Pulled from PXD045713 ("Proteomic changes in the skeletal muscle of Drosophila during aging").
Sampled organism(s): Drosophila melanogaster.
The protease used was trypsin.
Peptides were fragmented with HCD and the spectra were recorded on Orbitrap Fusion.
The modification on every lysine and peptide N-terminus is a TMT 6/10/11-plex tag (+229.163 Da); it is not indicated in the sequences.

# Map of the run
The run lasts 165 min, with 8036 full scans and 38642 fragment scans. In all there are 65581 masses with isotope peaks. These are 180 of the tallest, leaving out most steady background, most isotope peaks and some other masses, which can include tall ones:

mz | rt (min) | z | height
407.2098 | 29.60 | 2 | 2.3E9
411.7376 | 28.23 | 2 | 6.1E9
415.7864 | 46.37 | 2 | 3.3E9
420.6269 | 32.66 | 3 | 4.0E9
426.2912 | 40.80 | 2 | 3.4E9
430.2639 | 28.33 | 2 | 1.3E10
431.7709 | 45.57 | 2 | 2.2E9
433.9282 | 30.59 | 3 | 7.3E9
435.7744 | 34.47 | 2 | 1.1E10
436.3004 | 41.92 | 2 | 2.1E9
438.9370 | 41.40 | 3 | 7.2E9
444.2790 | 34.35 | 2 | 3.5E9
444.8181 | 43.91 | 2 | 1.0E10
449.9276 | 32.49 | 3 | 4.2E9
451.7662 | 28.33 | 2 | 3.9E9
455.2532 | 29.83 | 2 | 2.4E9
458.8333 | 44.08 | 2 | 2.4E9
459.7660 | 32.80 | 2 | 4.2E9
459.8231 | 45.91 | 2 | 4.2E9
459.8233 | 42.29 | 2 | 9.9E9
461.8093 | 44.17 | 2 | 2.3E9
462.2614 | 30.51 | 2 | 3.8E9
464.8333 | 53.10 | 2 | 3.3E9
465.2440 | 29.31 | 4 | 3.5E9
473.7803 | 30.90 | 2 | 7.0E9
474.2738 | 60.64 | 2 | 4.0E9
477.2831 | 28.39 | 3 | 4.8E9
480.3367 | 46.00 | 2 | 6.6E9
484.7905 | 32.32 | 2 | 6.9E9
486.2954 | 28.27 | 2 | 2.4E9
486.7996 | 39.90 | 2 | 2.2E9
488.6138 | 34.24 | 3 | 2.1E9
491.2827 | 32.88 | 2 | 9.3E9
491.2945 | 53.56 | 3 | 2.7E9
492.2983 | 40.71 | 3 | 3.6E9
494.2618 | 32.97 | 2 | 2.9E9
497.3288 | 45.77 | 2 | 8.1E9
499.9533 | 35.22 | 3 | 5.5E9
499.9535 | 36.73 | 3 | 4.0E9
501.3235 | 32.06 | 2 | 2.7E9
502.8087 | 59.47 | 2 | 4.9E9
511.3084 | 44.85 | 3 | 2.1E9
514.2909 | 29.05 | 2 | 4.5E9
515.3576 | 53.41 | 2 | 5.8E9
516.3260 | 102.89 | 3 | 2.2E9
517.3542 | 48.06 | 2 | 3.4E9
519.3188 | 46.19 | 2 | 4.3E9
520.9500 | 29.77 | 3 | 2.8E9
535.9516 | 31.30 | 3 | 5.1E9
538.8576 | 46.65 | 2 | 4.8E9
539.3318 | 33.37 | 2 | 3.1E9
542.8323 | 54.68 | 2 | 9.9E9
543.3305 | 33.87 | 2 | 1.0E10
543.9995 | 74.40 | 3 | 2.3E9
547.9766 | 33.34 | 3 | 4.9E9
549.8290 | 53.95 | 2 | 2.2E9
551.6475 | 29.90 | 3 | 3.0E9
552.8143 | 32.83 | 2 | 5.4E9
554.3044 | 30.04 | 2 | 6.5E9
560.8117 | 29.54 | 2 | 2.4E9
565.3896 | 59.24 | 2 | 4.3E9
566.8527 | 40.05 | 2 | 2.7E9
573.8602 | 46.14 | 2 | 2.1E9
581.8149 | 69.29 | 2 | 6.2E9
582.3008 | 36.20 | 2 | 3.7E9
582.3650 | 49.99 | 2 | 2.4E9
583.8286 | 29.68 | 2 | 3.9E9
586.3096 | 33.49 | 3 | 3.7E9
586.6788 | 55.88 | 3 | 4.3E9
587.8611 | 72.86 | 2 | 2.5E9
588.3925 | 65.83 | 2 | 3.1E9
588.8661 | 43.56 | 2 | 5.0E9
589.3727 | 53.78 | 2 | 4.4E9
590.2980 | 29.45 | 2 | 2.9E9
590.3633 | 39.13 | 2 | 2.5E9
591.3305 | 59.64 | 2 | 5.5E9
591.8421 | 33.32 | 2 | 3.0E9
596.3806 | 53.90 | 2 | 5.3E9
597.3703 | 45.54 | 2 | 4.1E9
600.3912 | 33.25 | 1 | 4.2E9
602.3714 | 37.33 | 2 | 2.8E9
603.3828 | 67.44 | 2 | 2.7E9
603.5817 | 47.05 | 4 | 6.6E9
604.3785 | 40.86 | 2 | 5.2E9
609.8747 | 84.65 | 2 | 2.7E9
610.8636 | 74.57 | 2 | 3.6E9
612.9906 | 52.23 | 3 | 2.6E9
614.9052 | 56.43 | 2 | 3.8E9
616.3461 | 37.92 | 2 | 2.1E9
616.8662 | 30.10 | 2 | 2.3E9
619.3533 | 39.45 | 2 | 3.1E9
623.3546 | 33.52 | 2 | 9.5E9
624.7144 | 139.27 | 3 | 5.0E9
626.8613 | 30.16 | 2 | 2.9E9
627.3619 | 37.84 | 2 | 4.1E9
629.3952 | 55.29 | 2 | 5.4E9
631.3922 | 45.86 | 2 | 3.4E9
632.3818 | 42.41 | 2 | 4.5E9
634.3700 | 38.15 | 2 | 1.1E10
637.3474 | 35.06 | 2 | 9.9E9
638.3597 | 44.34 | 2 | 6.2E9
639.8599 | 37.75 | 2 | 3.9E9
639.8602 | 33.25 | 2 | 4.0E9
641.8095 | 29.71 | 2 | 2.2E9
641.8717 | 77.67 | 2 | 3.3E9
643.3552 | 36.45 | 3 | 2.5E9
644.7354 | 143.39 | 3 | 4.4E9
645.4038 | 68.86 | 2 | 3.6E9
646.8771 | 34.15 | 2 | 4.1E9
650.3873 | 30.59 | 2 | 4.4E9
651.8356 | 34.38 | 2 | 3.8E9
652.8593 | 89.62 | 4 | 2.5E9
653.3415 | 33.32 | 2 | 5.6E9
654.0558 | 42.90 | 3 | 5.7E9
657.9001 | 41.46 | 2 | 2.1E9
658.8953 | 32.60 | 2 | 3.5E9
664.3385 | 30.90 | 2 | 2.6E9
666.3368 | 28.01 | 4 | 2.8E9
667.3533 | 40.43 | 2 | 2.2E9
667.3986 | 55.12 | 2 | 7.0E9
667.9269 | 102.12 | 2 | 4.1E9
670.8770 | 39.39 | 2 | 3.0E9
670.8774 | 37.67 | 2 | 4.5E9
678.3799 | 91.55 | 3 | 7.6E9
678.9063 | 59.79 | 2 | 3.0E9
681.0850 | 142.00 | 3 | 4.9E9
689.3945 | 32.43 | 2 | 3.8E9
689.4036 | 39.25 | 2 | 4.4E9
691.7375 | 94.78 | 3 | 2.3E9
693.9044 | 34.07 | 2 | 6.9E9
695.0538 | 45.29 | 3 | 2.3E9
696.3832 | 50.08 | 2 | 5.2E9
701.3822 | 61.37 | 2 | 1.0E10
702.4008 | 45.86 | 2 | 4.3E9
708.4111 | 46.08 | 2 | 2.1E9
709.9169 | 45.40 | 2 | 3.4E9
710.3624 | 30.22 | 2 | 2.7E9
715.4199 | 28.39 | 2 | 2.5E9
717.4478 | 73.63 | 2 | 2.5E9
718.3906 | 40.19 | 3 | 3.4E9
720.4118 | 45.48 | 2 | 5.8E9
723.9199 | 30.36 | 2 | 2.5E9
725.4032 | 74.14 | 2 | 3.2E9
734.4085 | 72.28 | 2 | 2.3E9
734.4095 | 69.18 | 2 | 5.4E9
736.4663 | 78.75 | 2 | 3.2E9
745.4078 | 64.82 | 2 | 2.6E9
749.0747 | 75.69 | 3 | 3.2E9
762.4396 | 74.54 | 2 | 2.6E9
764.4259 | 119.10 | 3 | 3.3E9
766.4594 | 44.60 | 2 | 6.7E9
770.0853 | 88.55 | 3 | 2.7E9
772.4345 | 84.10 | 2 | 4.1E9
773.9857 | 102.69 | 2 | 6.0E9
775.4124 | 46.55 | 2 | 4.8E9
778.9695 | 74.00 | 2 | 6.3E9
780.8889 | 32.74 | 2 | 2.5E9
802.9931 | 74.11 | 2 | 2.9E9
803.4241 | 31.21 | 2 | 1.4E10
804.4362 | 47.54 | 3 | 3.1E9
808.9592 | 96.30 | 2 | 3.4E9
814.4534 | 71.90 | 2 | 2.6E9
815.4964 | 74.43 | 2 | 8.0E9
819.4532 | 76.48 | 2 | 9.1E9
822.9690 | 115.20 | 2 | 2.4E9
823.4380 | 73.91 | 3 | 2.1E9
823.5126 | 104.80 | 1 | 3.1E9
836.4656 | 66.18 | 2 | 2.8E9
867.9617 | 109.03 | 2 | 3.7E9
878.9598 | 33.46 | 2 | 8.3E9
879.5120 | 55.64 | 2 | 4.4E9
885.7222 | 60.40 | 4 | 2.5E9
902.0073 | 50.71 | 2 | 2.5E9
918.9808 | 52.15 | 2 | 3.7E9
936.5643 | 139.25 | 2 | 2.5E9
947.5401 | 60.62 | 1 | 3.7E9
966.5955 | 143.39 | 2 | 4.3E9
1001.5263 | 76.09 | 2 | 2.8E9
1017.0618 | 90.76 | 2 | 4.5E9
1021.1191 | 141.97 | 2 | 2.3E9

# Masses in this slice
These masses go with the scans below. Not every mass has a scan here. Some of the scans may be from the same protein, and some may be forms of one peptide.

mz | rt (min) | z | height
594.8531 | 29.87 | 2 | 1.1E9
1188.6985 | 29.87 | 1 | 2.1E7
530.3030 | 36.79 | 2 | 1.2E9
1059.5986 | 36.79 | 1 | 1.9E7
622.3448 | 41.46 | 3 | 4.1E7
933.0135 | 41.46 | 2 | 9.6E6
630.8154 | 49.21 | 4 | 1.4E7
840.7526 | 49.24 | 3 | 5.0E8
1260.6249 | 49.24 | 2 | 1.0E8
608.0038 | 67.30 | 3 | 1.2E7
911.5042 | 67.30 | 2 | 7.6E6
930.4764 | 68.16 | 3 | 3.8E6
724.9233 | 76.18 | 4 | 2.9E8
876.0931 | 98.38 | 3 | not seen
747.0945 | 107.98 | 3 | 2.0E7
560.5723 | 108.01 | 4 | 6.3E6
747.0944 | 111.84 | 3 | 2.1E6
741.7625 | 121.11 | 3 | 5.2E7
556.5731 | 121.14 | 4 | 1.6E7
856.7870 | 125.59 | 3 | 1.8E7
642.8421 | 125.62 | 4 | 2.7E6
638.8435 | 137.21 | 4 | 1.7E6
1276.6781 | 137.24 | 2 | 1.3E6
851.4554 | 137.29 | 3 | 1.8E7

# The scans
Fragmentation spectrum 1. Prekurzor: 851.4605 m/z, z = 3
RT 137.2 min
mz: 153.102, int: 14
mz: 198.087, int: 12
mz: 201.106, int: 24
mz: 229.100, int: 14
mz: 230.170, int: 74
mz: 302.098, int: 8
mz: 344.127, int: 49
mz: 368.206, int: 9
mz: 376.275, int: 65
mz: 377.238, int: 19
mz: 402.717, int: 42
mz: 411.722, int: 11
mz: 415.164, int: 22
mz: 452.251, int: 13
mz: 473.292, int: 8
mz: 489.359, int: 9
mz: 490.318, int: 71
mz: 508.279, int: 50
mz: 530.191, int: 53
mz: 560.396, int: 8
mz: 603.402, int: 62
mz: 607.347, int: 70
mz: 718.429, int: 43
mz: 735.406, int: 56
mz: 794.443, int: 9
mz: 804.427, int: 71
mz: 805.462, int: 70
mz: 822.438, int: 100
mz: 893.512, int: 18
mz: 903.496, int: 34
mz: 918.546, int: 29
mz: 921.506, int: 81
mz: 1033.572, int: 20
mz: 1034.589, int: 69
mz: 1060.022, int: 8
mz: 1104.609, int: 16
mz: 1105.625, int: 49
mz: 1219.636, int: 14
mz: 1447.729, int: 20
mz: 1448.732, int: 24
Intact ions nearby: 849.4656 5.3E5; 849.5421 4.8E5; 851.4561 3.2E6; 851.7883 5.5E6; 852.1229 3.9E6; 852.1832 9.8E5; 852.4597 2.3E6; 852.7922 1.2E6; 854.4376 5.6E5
Peak annotations: [(201.11, "internal PM-CO"), (229.10, "internal PM"), (230.17, "cleaved tag"), (302.10, "internal DAD"), (344.13, "internal PMD"), (376.28, "y1"), (377.24, "b1"), (415.16, "internal APMD"), (473.29, "y2-NH3"), (490.32, "y2"), (508.28, "b2"), (530.19, "internal PMDAD"), (603.40, "y3"), (607.35, "b3"), (718.43, "y4"), (735.41, "b4"), (794.44, "a5"), (804.43, "b5-H2O"), (805.46, "y5"), (822.44, "b5"), (893.51, "a6"), (903.50, "b6-H2O"), (918.55, "y6"), (921.51, "b6"), (1033.57, "y7"), (1034.59, "b7"), (1104.61, "y8"), (1105.63, "b8"), (1219.64, "y9"), (1447.73, "y11"), (1448.73, "y11 iso1")]
Candidate peptides: {"FMVQSVLAPMDADLSDLNK": 0.90}

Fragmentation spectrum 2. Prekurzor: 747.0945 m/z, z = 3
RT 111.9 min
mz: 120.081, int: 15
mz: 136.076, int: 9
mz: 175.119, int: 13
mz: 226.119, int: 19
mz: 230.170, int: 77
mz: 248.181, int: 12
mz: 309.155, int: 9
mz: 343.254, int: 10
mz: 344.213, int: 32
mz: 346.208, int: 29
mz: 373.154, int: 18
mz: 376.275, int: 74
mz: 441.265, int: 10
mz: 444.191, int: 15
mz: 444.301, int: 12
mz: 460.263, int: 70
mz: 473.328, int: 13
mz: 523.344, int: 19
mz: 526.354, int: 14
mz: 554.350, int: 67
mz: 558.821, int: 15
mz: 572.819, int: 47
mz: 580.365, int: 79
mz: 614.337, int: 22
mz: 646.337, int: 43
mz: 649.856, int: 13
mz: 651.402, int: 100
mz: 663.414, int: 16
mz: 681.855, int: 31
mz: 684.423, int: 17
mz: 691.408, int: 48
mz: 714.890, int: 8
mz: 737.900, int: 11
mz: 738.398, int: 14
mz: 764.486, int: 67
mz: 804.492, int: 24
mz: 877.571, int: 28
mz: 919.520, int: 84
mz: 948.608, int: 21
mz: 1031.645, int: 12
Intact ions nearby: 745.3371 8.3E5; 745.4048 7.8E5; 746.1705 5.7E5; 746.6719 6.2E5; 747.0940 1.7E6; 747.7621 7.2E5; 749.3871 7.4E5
Peak annotations: [(120.08, "imm. F"), (226.12, "internal PQ"), (230.17, "cleaved tag"), (344.21, "b1"), (346.21, "b4++"), (373.15, "internal PQM[+15.9949]"), (376.28, "y1"), (441.27, "b2"), (444.19, "internal PQM[+15.9949]A"), (460.26, "b6++"), (523.34, "y2"), (526.35, "a3"), (554.35, "b3"), (572.82, "b8++"), (580.37, "y3"), (646.34, "b9++"), (651.40, "y4"), (663.41, "a4"), (681.86, "b10++"), (691.41, "b4"), (738.40, "b11++"), (764.49, "y5"), (804.49, "b5"), (877.57, "y6"), (919.52, "b6"), (948.61, "y7"), (1031.65, "y8-CH4SO")]
Candidate peptides: {"NPLHIDPQM[+15.9949]ALLAGFK": 0.99}

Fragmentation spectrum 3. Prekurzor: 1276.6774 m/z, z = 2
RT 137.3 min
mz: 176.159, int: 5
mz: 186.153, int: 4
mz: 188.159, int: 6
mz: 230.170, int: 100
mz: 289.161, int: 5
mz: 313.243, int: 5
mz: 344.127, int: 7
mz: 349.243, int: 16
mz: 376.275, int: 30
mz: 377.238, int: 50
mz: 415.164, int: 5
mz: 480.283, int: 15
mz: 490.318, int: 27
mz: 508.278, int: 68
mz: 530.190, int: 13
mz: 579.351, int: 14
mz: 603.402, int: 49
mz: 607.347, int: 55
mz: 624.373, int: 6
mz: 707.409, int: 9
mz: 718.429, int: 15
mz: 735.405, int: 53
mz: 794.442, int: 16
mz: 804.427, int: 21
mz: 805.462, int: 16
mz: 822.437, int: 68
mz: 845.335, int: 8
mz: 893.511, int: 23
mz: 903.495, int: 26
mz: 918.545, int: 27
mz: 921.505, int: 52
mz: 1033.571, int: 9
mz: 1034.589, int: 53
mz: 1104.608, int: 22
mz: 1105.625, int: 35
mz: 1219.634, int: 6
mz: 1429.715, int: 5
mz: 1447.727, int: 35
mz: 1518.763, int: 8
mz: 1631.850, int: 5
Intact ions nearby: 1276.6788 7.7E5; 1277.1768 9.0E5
Same neutral mass as scan 1, at another charge and at about the same time. Shared peaks include that scan's y3, y4, y5, y6, y7, y8, y9 and y11.
Peak annotations: [(230.17, "cleaved tag"), (344.13, "internal PMD"), (349.24, "a1"), (376.28, "y1"), (377.24, "b1"), (415.16, "internal APMD"), (480.28, "a2"), (490.32, "y2"), (508.28, "b2"), (530.19, "internal PMDAD"), (579.35, "a3"), (603.40, "y3"), (607.35, "b3"), (707.41, "a4"), (718.43, "y4"), (735.41, "b4"), (794.44, "a5"), (804.43, "b5-H2O"), (805.46, "y5"), (822.44, "b5"), (893.51, "a6"), (903.50, "b6-H2O"), (918.55, "y6"), (921.51, "b6"), (1033.57, "y7"), (1034.59, "b7"), (1104.61, "y8"), (1105.63, "b8"), (1219.63, "y9"), (1429.72, "y11-H2O"), (1447.73, "y11"), (1518.76, "y12"), (1631.85, "y13")]
Candidate peptides: {"FMVQSVLAPMDADLSDLNK": 0.99}

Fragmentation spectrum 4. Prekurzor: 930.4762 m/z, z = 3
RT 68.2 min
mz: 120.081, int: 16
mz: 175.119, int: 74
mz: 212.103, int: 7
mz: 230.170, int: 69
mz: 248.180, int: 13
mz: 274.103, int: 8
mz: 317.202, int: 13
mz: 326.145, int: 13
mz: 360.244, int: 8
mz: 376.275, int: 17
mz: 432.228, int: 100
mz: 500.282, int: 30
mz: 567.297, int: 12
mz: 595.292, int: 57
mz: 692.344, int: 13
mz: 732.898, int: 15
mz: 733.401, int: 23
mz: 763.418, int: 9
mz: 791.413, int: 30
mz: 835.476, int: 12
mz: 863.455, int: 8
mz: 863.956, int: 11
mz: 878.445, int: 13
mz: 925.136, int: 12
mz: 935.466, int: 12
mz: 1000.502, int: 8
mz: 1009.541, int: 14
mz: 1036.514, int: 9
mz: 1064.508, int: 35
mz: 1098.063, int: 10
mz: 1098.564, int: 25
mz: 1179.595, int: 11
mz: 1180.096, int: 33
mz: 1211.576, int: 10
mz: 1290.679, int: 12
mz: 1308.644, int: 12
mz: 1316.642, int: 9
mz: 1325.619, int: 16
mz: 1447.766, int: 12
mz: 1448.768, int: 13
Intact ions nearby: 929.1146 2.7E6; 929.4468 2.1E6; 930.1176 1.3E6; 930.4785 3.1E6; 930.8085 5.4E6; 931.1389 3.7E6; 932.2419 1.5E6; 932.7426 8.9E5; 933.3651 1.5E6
Peak annotations: [(120.08, "imm. F"), (175.12, "y1"), (212.10, "internal NP"), (230.17, "cleaved tag"), (274.10, "internal SGE"), (317.20, "b1"), (326.15, "internal NPGG"), (432.23, "b2"), (500.28, "y4"), (567.30, "a3"), (595.29, "b3"), (692.34, "b4"), (732.90, "y14++"), (733.40, "y14++ iso1"), (763.42, "a5"), (791.41, "b5"), (835.48, "y7-NH3"), (863.46, "y16++"), (863.96, "y16++ iso1"), (878.45, "b6"), (935.47, "b7"), (1009.54, "y9-NH3"), (1036.51, "a8"), (1064.51, "b8"), (1098.06, "y21++"), (1098.56, "y21++ iso1"), (1179.60, "y22++"), (1211.58, "b9"), (1325.62, "b10"), (1447.77, "y14-NH3"), (1448.77, "y14-NH3 iso1")]
Candidate peptides: {"SDYPVSGEFNPGGNISSPVRPLDR": 0.99}

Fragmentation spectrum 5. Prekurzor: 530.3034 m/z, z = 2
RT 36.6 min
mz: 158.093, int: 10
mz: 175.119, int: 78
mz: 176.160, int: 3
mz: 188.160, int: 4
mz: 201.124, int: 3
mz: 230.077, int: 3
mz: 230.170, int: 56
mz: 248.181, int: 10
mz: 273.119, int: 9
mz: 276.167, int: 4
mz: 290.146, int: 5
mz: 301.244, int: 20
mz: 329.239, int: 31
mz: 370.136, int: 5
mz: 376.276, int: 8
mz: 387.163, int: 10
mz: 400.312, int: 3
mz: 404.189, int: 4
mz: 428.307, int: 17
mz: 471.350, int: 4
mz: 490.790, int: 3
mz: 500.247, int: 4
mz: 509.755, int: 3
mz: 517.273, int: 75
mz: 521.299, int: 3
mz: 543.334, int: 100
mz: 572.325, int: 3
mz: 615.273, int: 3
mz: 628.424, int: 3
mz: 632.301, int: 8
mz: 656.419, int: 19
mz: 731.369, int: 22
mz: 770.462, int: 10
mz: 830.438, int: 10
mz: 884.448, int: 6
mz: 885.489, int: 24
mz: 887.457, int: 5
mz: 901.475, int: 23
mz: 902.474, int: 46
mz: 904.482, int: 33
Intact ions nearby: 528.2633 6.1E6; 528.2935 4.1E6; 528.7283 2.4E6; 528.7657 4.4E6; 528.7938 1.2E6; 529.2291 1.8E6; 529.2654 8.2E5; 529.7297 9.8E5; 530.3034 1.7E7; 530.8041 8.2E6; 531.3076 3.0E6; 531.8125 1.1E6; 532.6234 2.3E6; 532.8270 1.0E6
Peak annotations: [(158.09, "y1-NH3"), (175.12, "y1"), (230.08, "internal ND"), (230.17, "cleaved tag"), (273.12, "y2-NH3"), (290.15, "y2"), (301.24, "a1"), (329.24, "b1"), (387.16, "y3-NH3"), (400.31, "a2"), (404.19, "y3"), (428.31, "b2"), (500.25, "y4-NH3"), (517.27, "y4"), (521.30, "p-H2O++"), (543.33, "b3"), (615.27, "y5-NH3"), (628.42, "a4"), (632.30, "y5"), (656.42, "b4"), (731.37, "y6"), (770.46, "b5"), (885.49, "b6")]
Candidate peptides: {"VVDINDR": 0.99}

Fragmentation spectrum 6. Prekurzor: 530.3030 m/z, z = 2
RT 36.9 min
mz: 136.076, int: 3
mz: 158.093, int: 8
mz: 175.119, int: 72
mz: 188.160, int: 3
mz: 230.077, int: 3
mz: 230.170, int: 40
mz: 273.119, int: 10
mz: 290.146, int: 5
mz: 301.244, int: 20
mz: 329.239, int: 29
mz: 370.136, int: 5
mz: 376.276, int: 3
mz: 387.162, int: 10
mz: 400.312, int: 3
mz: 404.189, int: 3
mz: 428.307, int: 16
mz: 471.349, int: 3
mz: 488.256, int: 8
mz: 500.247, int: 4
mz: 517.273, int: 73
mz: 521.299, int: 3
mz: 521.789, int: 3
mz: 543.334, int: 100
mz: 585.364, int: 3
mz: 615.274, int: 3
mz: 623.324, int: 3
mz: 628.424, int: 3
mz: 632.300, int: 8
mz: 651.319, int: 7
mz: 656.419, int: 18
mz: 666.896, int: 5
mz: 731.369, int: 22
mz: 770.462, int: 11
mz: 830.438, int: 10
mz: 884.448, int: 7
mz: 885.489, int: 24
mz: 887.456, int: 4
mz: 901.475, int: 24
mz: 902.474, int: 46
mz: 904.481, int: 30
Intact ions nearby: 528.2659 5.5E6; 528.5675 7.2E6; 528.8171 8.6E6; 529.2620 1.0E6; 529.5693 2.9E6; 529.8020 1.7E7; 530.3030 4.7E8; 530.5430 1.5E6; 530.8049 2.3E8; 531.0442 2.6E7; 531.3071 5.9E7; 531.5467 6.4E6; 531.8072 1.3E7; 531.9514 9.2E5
Same precursor as scan 5 and at about the same time. Shared peaks include scan 5's b5, b6, y1, y2, y3, y4, y5 and y6.
Peak annotations: [(158.09, "y1-NH3"), (175.12, "y1"), (230.08, "internal ND"), (230.17, "cleaved tag"), (273.12, "y2-NH3"), (290.15, "y2"), (301.24, "a1"), (329.24, "b1"), (387.16, "y3-NH3"), (400.31, "a2"), (404.19, "y3"), (428.31, "b2"), (500.25, "y4-NH3"), (517.27, "y4"), (521.30, "p-H2O++"), (521.79, "p-NH3++"), (543.33, "b3"), (615.27, "y5-NH3"), (628.42, "a4"), (632.30, "y5"), (656.42, "b4"), (731.37, "y6"), (770.46, "b5"), (885.49, "b6")]
Candidate peptides: {"VVDINDR": 0.99}

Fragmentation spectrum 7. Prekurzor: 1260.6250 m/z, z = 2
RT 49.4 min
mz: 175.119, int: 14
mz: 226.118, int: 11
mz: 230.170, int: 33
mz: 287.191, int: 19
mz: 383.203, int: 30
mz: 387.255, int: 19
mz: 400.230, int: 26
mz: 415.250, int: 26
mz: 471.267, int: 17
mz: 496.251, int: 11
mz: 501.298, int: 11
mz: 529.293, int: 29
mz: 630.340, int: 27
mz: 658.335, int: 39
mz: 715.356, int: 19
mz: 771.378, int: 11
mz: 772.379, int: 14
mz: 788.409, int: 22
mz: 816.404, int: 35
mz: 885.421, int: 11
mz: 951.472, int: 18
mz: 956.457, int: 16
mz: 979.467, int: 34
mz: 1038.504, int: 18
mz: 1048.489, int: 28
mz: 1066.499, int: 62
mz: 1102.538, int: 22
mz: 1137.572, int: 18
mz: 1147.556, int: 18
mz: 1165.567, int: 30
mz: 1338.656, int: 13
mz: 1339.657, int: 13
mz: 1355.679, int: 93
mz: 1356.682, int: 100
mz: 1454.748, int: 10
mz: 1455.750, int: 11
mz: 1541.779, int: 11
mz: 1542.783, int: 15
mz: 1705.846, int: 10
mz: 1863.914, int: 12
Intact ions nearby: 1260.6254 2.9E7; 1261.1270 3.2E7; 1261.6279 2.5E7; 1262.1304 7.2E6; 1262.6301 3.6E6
Peak annotations: [(175.12, "y1"), (226.12, "internal PQ"), (230.17, "cleaved tag"), (287.19, "b1"), (383.20, "y3-NH3"), (387.26, "a2"), (400.23, "y3"), (415.25, "b2"), (471.27, "y4"), (496.25, "internal PGVGGQ"), (501.30, "a3"), (529.29, "b3"), (630.34, "a4"), (658.34, "b4"), (715.36, "b5"), (788.41, "a6"), (816.40, "b6"), (951.47, "a7"), (979.47, "b7"), (1038.50, "a8"), (1048.49, "b8-H2O"), (1066.50, "b8"), (1102.54, "y10"), (1137.57, "a9"), (1147.56, "b9-H2O"), (1165.57, "b9"), (1338.66, "y13-NH3"), (1339.66, "y13-NH3 iso1"), (1355.68, "y13"), (1356.68, "y13 iso1"), (1454.75, "y14"), (1455.75, "y14 iso1"), (1541.78, "y15"), (1542.78, "y15 iso1")]
Candidate peptides: {"GQNEGTYSVPGVGGQFQNAPQR": 0.99}

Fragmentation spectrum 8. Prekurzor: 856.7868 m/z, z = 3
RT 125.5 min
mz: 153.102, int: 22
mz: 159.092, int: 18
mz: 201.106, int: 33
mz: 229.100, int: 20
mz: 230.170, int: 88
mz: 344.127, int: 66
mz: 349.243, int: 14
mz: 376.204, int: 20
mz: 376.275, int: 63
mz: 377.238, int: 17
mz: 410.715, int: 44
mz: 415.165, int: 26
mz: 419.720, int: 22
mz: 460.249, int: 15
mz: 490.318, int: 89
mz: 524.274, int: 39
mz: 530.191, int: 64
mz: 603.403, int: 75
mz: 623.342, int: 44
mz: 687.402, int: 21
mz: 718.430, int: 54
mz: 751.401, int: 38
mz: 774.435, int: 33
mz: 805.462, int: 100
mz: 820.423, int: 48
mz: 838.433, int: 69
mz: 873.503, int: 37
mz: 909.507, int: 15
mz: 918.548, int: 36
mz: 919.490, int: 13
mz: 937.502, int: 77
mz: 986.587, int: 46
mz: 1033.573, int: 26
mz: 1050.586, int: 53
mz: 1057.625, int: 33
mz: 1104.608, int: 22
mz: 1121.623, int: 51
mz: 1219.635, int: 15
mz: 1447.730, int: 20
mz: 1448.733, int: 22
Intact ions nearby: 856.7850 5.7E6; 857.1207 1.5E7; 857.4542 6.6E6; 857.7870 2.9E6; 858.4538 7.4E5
Against scan 1, this peptide measures about 15.98 Da heavier. Recurring here: scan 1's y3, y4, y5, y6, y7, y8, y9 and y11. Moved by the same mass: scan 1's b4 to 751.40, b5 to 838.43, b6 to 937.50, b7 to 1050.59, b8 to 1121.62.
Peak annotations: [(201.11, "internal PM-CO"), (229.10, "internal PM"), (230.17, "cleaved tag"), (344.13, "internal PMD"), (349.24, "a1"), (376.28, "y1"), (377.24, "b1"), (415.17, "internal APMD"), (490.32, "y2"), (524.27, "b2"), (530.19, "internal PMDAD"), (603.40, "y3"), (623.34, "b3"), (687.40, "b4-CH4SO"), (718.43, "y4"), (751.40, "b4"), (774.44, "b5-CH4SO"), (805.46, "y5"), (820.42, "b5-H2O"), (838.43, "b5"), (873.50, "b6-CH4SO"), (909.51, "a6"), (918.55, "y6"), (919.49, "b6-H2O"), (937.50, "b6"), (986.59, "b7-CH4SO"), (1033.57, "y7"), (1050.59, "b7"), (1057.63, "b8-CH4SO"), (1104.61, "y8"), (1121.62, "b8"), (1219.64, "y9"), (1447.73, "y11"), (1448.73, "y11 iso1")]
Candidate peptides: {"FM[+15.9949]VQSVLAPMDADLSDLNK": 0.99}

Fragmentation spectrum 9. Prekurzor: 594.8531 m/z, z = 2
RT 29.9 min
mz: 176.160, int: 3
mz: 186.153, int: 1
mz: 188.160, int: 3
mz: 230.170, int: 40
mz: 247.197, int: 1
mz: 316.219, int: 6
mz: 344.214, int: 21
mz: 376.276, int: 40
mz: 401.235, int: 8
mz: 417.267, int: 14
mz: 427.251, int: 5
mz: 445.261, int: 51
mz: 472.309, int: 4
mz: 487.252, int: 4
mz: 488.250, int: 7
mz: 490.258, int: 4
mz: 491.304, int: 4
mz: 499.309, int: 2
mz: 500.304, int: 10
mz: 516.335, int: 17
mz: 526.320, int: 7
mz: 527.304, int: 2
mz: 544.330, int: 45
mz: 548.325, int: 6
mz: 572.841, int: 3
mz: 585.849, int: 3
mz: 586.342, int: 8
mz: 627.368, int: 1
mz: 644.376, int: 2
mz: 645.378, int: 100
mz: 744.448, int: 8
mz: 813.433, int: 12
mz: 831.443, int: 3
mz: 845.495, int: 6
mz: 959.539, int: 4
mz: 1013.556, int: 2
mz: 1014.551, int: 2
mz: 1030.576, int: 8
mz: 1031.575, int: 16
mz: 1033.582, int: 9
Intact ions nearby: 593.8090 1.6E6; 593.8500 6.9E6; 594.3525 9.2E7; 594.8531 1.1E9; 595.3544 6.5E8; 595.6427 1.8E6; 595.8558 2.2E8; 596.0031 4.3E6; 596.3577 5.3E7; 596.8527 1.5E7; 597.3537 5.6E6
Peak annotations: [(230.17, "cleaved tag"), (316.22, "a1"), (344.21, "b1"), (376.28, "y1"), (417.27, "a2"), (427.25, "b2-H2O"), (445.26, "b2"), (491.30, "y2"), (516.34, "a3"), (526.32, "b3-H2O"), (527.30, "b3-NH3"), (544.33, "b3"), (548.33, "y3"), (585.85, "p-H2O++"), (586.34, "p-NH3++"), (627.37, "y4-H2O"), (645.38, "y4"), (744.45, "y5"), (813.43, "b6"), (845.50, "y6")]
Candidate peptides: {"NTVPGDK": 0.99}

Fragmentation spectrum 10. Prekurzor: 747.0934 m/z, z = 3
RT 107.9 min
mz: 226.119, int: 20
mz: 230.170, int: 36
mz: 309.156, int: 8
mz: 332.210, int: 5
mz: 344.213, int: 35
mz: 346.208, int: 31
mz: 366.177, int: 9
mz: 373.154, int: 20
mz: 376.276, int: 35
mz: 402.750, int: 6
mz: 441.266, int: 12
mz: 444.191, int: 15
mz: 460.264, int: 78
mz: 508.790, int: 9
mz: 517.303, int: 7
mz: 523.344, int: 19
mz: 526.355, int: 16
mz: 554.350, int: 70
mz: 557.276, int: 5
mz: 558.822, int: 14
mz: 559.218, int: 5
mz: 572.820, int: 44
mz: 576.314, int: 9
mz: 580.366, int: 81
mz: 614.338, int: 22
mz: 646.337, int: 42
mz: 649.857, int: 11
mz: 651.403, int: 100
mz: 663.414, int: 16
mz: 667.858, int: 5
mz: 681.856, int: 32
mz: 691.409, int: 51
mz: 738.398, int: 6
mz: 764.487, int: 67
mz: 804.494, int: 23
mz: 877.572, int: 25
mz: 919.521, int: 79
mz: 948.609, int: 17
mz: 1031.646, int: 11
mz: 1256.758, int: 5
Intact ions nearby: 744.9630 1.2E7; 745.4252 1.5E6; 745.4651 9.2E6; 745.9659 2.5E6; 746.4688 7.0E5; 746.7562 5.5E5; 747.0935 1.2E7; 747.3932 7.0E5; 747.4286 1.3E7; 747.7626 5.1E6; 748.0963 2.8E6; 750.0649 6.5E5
Same precursor as scan 2, but 4 min earlier. Recurring here: that scan's b11++, y1, y2, y3, y4, y5, y6 and y7.
Peak annotations: [(226.12, "internal PQ"), (230.17, "cleaved tag"), (344.21, "b1"), (346.21, "b4++"), (366.18, "internal HID"), (373.15, "internal PQM[+15.9949]"), (376.28, "y1"), (402.75, "b5++"), (441.27, "b2"), (444.19, "internal PQM[+15.9949]A"), (460.26, "b6++"), (508.79, "b7++"), (523.34, "y2"), (526.36, "a3"), (554.35, "b3"), (557.28, "internal PQM[+15.9949]AL"), (572.82, "b8++"), (576.31, "internal PLHID"), (580.37, "y3"), (646.34, "b9++"), (651.40, "y4"), (663.41, "a4"), (681.86, "b10++"), (691.41, "b4"), (738.40, "b11++"), (764.49, "y5"), (804.49, "b5"), (877.57, "y6"), (919.52, "b6"), (948.61, "y7"), (1031.65, "y8-CH4SO"), (1256.76, "y10-CH4SO")]
Candidate peptides: {"NPLHIDPQM[+15.9949]ALLAGFK": 0.99}

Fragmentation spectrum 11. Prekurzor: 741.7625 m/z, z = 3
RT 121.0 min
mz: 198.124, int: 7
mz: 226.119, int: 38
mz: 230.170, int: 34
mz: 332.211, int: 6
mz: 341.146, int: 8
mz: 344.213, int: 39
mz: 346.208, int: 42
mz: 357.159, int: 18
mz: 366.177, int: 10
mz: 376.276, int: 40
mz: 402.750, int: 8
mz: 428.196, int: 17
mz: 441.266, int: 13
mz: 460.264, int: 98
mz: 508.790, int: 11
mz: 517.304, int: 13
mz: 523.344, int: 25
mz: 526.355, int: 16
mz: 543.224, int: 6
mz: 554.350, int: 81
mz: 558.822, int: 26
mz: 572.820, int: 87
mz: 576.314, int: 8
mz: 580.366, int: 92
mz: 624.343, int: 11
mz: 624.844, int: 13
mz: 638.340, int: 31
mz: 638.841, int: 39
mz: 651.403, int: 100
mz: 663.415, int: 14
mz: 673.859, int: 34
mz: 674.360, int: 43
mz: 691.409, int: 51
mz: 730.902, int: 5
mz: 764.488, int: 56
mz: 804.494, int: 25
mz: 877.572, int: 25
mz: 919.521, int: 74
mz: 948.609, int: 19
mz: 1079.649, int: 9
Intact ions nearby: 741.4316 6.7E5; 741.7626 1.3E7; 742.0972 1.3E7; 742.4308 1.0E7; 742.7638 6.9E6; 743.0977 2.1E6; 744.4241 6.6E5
Compared with scan 10, the neutral mass is about 15.99 Da lighter. The peaks in common include scan 10's b8++, y1, y2, y3, y4, y5, y6 and y7. Moved by the same mass, divided by the ion's charge: scan 10's b9++ to 638.34, b10++ to 673.86.
Peak annotations: [(198.12, "internal PQ-CO"), (226.12, "internal PQ"), (230.17, "cleaved tag"), (341.15, "internal DPQ"), (344.21, "b1"), (346.21, "b4++"), (357.16, "internal PQM"), (366.18, "internal HID"), (376.28, "y1"), (402.75, "b5++"), (428.20, "internal PQMA"), (441.27, "b2"), (460.26, "b6++"), (508.79, "b7++"), (523.34, "y2"), (526.36, "a3"), (554.35, "b3"), (572.82, "b8++"), (576.31, "internal PLHID"), (580.37, "y3"), (638.34, "b9++"), (638.84, "b9++ iso1"), (651.40, "y4"), (663.42, "a4"), (673.86, "b10++"), (674.36, "b10++ iso1"), (691.41, "b4"), (764.49, "y5"), (804.49, "b5"), (877.57, "y6"), (919.52, "b6"), (948.61, "y7"), (1079.65, "y8")]
Candidate peptides: {"NPLHIDPQMALLAGFK": 0.99}

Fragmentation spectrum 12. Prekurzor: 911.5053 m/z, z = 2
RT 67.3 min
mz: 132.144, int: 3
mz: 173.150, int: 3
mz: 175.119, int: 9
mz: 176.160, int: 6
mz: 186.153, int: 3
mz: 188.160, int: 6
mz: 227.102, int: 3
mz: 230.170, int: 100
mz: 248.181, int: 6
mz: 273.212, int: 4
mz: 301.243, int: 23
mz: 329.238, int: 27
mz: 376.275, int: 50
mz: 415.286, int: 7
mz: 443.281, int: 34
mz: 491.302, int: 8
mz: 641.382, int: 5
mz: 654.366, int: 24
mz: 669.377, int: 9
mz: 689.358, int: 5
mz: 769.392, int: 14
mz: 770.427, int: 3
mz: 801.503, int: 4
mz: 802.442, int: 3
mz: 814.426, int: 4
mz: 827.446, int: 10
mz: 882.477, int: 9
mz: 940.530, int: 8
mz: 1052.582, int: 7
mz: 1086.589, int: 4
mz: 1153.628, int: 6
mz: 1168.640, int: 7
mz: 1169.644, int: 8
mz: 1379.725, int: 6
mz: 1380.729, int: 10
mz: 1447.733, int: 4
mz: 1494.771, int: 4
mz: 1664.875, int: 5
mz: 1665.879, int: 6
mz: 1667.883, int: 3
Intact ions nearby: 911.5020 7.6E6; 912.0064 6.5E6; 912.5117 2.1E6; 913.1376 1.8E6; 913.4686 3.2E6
Peak annotations: [(227.10, "internal PE"), (230.17, "cleaved tag"), (301.24, "a1"), (329.24, "b1"), (376.28, "y1"), (415.29, "a2"), (443.28, "b2"), (491.30, "y2"), (641.38, "a4"), (654.37, "y3"), (669.38, "b4"), (769.39, "y4"), (770.43, "b5"), (827.45, "b6"), (882.48, "y5"), (940.53, "b7"), (1052.58, "y7"), (1153.63, "y8"), (1168.64, "b9"), (1169.64, "b9 iso1"), (1379.73, "y10"), (1380.73, "y10 iso1")]
Candidate peptides: {"VNPETGIIDYDK": 0.99}

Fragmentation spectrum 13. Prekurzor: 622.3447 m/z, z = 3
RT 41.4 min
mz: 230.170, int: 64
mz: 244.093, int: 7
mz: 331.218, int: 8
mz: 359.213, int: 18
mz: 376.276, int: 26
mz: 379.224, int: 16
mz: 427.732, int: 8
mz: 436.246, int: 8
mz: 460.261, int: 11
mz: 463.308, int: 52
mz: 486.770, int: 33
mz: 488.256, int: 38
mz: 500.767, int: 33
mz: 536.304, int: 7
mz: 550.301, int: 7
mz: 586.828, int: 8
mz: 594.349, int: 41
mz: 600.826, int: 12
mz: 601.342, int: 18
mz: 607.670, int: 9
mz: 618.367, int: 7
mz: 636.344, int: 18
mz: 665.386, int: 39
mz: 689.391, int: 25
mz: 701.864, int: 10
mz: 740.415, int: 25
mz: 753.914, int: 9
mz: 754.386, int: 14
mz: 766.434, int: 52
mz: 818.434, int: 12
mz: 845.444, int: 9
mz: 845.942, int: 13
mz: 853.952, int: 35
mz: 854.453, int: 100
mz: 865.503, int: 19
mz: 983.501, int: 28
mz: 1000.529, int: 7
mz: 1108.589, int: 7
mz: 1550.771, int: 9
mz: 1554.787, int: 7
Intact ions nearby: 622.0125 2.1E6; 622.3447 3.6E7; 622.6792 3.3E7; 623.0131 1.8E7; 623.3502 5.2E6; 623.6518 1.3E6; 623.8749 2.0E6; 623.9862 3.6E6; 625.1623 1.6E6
Peak annotations: [(230.17, "cleaved tag"), (244.09, "internal NE"), (331.22, "a1"), (359.21, "b1"), (376.28, "y1"), (379.22, "b4++"), (427.73, "b5-NH3++"), (436.25, "b5++"), (460.26, "a2"), (463.31, "y2"), (488.26, "b2"), (500.77, "b6++"), (550.30, "b7++"), (594.35, "y3"), (600.83, "b8++"), (601.34, "b3"), (636.34, "b9++"), (665.39, "y4"), (689.39, "y10++"), (701.86, "b10++"), (740.42, "b4-NH3"), (753.91, "y11++"), (766.43, "y5"), (854.45, "b5-NH3"), (865.50, "y6"), (983.50, "b6-NH3"), (1000.53, "b6"), (1108.59, "y8")]
Candidate peptides: {"EELRNEVTAMSK": 0.99}

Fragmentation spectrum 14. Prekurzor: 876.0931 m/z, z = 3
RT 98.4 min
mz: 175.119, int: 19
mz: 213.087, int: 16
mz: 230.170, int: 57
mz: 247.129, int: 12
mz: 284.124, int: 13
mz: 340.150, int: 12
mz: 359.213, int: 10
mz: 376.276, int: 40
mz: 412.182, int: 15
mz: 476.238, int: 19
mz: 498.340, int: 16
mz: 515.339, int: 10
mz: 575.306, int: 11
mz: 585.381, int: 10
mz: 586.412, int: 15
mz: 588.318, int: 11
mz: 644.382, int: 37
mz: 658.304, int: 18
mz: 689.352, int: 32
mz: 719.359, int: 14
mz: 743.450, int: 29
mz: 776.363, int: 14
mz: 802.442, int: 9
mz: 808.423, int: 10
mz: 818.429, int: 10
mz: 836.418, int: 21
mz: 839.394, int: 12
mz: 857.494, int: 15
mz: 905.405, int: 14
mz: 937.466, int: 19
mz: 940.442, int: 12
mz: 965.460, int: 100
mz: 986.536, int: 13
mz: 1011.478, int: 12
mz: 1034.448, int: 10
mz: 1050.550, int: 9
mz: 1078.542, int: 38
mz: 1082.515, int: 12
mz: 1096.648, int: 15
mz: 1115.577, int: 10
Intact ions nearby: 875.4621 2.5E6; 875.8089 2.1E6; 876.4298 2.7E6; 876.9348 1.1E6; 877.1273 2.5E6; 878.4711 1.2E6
Peak annotations: [(175.12, "y1"), (230.17, "cleaved tag"), (515.34, "b3"), (644.38, "b4"), (743.45, "b5"), (839.39, "y7"), (857.49, "b6"), (940.44, "y8"), (986.54, "b7"), (1011.48, "y9"), (1082.52, "y10"), (1115.58, "b8")]
Candidate peptides: {"ATIEVNEEGTEAAAATGMIMMTR": 0.99}

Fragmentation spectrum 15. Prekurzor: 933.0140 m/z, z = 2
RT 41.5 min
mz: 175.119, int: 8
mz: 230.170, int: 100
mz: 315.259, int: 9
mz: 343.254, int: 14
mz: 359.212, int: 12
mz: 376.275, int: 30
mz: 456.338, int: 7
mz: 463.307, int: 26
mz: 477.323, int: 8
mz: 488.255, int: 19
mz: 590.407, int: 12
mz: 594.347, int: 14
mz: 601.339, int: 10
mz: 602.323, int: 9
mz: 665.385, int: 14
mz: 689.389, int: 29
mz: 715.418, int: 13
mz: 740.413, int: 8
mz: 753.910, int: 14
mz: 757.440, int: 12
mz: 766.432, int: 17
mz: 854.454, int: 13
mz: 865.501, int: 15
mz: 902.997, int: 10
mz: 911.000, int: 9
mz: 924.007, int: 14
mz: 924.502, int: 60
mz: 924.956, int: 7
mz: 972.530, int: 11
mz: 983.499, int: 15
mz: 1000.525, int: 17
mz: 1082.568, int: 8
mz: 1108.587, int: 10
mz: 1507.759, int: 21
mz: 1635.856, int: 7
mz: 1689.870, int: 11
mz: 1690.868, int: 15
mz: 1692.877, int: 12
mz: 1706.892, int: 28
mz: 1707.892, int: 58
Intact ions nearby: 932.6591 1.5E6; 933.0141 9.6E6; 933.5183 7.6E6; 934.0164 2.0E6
The same neutral mass as scan 13, at another charge and at about the same time. Shared peaks include scan 13's y2, y3, y4, y5, y6, y8, y10++ and y11++.
Peak annotations: [(230.17, "cleaved tag"), (359.21, "b1"), (376.28, "y1"), (463.31, "y2"), (488.26, "b2"), (594.35, "y3"), (601.34, "b3"), (665.39, "y4"), (689.39, "y10++"), (740.41, "b4-NH3"), (753.91, "y11++"), (757.44, "b4"), (766.43, "y5"), (854.45, "b5-NH3"), (865.50, "y6"), (924.01, "p-H2O++"), (924.50, "p-NH3++"), (972.53, "a6"), (983.50, "b6-NH3"), (1000.53, "b6"), (1082.57, "b7-NH3"), (1108.59, "y8")]
Candidate peptides: {"EELRNEVTAMSK": 0.99}

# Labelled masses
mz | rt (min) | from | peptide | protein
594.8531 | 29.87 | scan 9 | NTVPGDK | Shmt
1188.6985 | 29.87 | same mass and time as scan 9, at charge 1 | NTVPGDK | Shmt
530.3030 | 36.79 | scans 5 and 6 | VVDINDR | pug
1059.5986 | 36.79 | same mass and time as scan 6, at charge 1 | VVDINDR | pug
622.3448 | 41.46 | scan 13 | EELRNEVTAMSK | pug
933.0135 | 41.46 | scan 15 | EELRNEVTAMSK | pug
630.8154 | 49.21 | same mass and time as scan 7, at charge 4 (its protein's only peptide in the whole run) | GQNEGTYSVPGVGGQFQNAPQR | BaraA1 (rests on one peptide)
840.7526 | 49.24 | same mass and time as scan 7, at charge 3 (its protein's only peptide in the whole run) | GQNEGTYSVPGVGGQFQNAPQR | BaraA1 (rests on one peptide)
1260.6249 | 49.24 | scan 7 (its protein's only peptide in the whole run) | GQNEGTYSVPGVGGQFQNAPQR | BaraA1 (rests on one peptide)
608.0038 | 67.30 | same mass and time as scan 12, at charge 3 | VNPETGIIDYDK | Shmt
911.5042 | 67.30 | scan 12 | VNPETGIIDYDK | Shmt
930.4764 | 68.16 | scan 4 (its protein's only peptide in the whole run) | SDYPVSGEFNPGGNISSPVRPLDR | NKAIN (rests on one peptide)
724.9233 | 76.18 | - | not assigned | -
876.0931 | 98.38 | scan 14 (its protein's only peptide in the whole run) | ATIEVNEEGTEAAAATGMIMMTR | Spn55B (rests on one peptide)
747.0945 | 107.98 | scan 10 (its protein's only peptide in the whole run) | NPLHIDPQM[+15.9949]ALLAGFK | Mfe2 (rests on one peptide)
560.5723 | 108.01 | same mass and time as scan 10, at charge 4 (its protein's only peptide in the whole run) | NPLHIDPQM[+15.9949]ALLAGFK | Mfe2 (rests on one peptide)
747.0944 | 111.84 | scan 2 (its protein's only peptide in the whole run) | NPLHIDPQM[+15.9949]ALLAGFK | Mfe2 (rests on one peptide)
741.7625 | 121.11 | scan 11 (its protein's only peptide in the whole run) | NPLHIDPQMALLAGFK | Mfe2 (rests on one peptide)
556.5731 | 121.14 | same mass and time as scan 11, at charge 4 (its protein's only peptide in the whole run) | NPLHIDPQMALLAGFK | Mfe2 (rests on one peptide)
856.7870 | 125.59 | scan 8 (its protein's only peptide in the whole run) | FM[+15.9949]VQSVLAPMDADLSDLNK | Vap33 (rests on one peptide)
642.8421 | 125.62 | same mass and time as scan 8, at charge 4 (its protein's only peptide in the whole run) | FM[+15.9949]VQSVLAPMDADLSDLNK | Vap33 (rests on one peptide)
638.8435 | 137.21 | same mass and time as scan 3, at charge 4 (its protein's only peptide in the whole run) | FMVQSVLAPMDADLSDLNK | Vap33 (rests on one peptide)
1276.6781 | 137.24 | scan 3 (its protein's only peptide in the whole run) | FMVQSVLAPMDADLSDLNK | Vap33 (rests on one peptide)
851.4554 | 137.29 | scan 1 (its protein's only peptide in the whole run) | FMVQSVLAPMDADLSDLNK | Vap33 (rests on one peptide)

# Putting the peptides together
- Scans 5, 6, 13 and 15: 2 peptides of C-1-tetrahydrofolate synthase, cytoplasmic (pug, O96553). These scans cover residues 52-63 and 566-572 of its 968 residues.
- Scans 9 and 12: 2 peptides of Serine hydroxymethyltransferase (Shmt, Q9W457). These scans cover residues 229-240 and 441-447 of its 537 residues.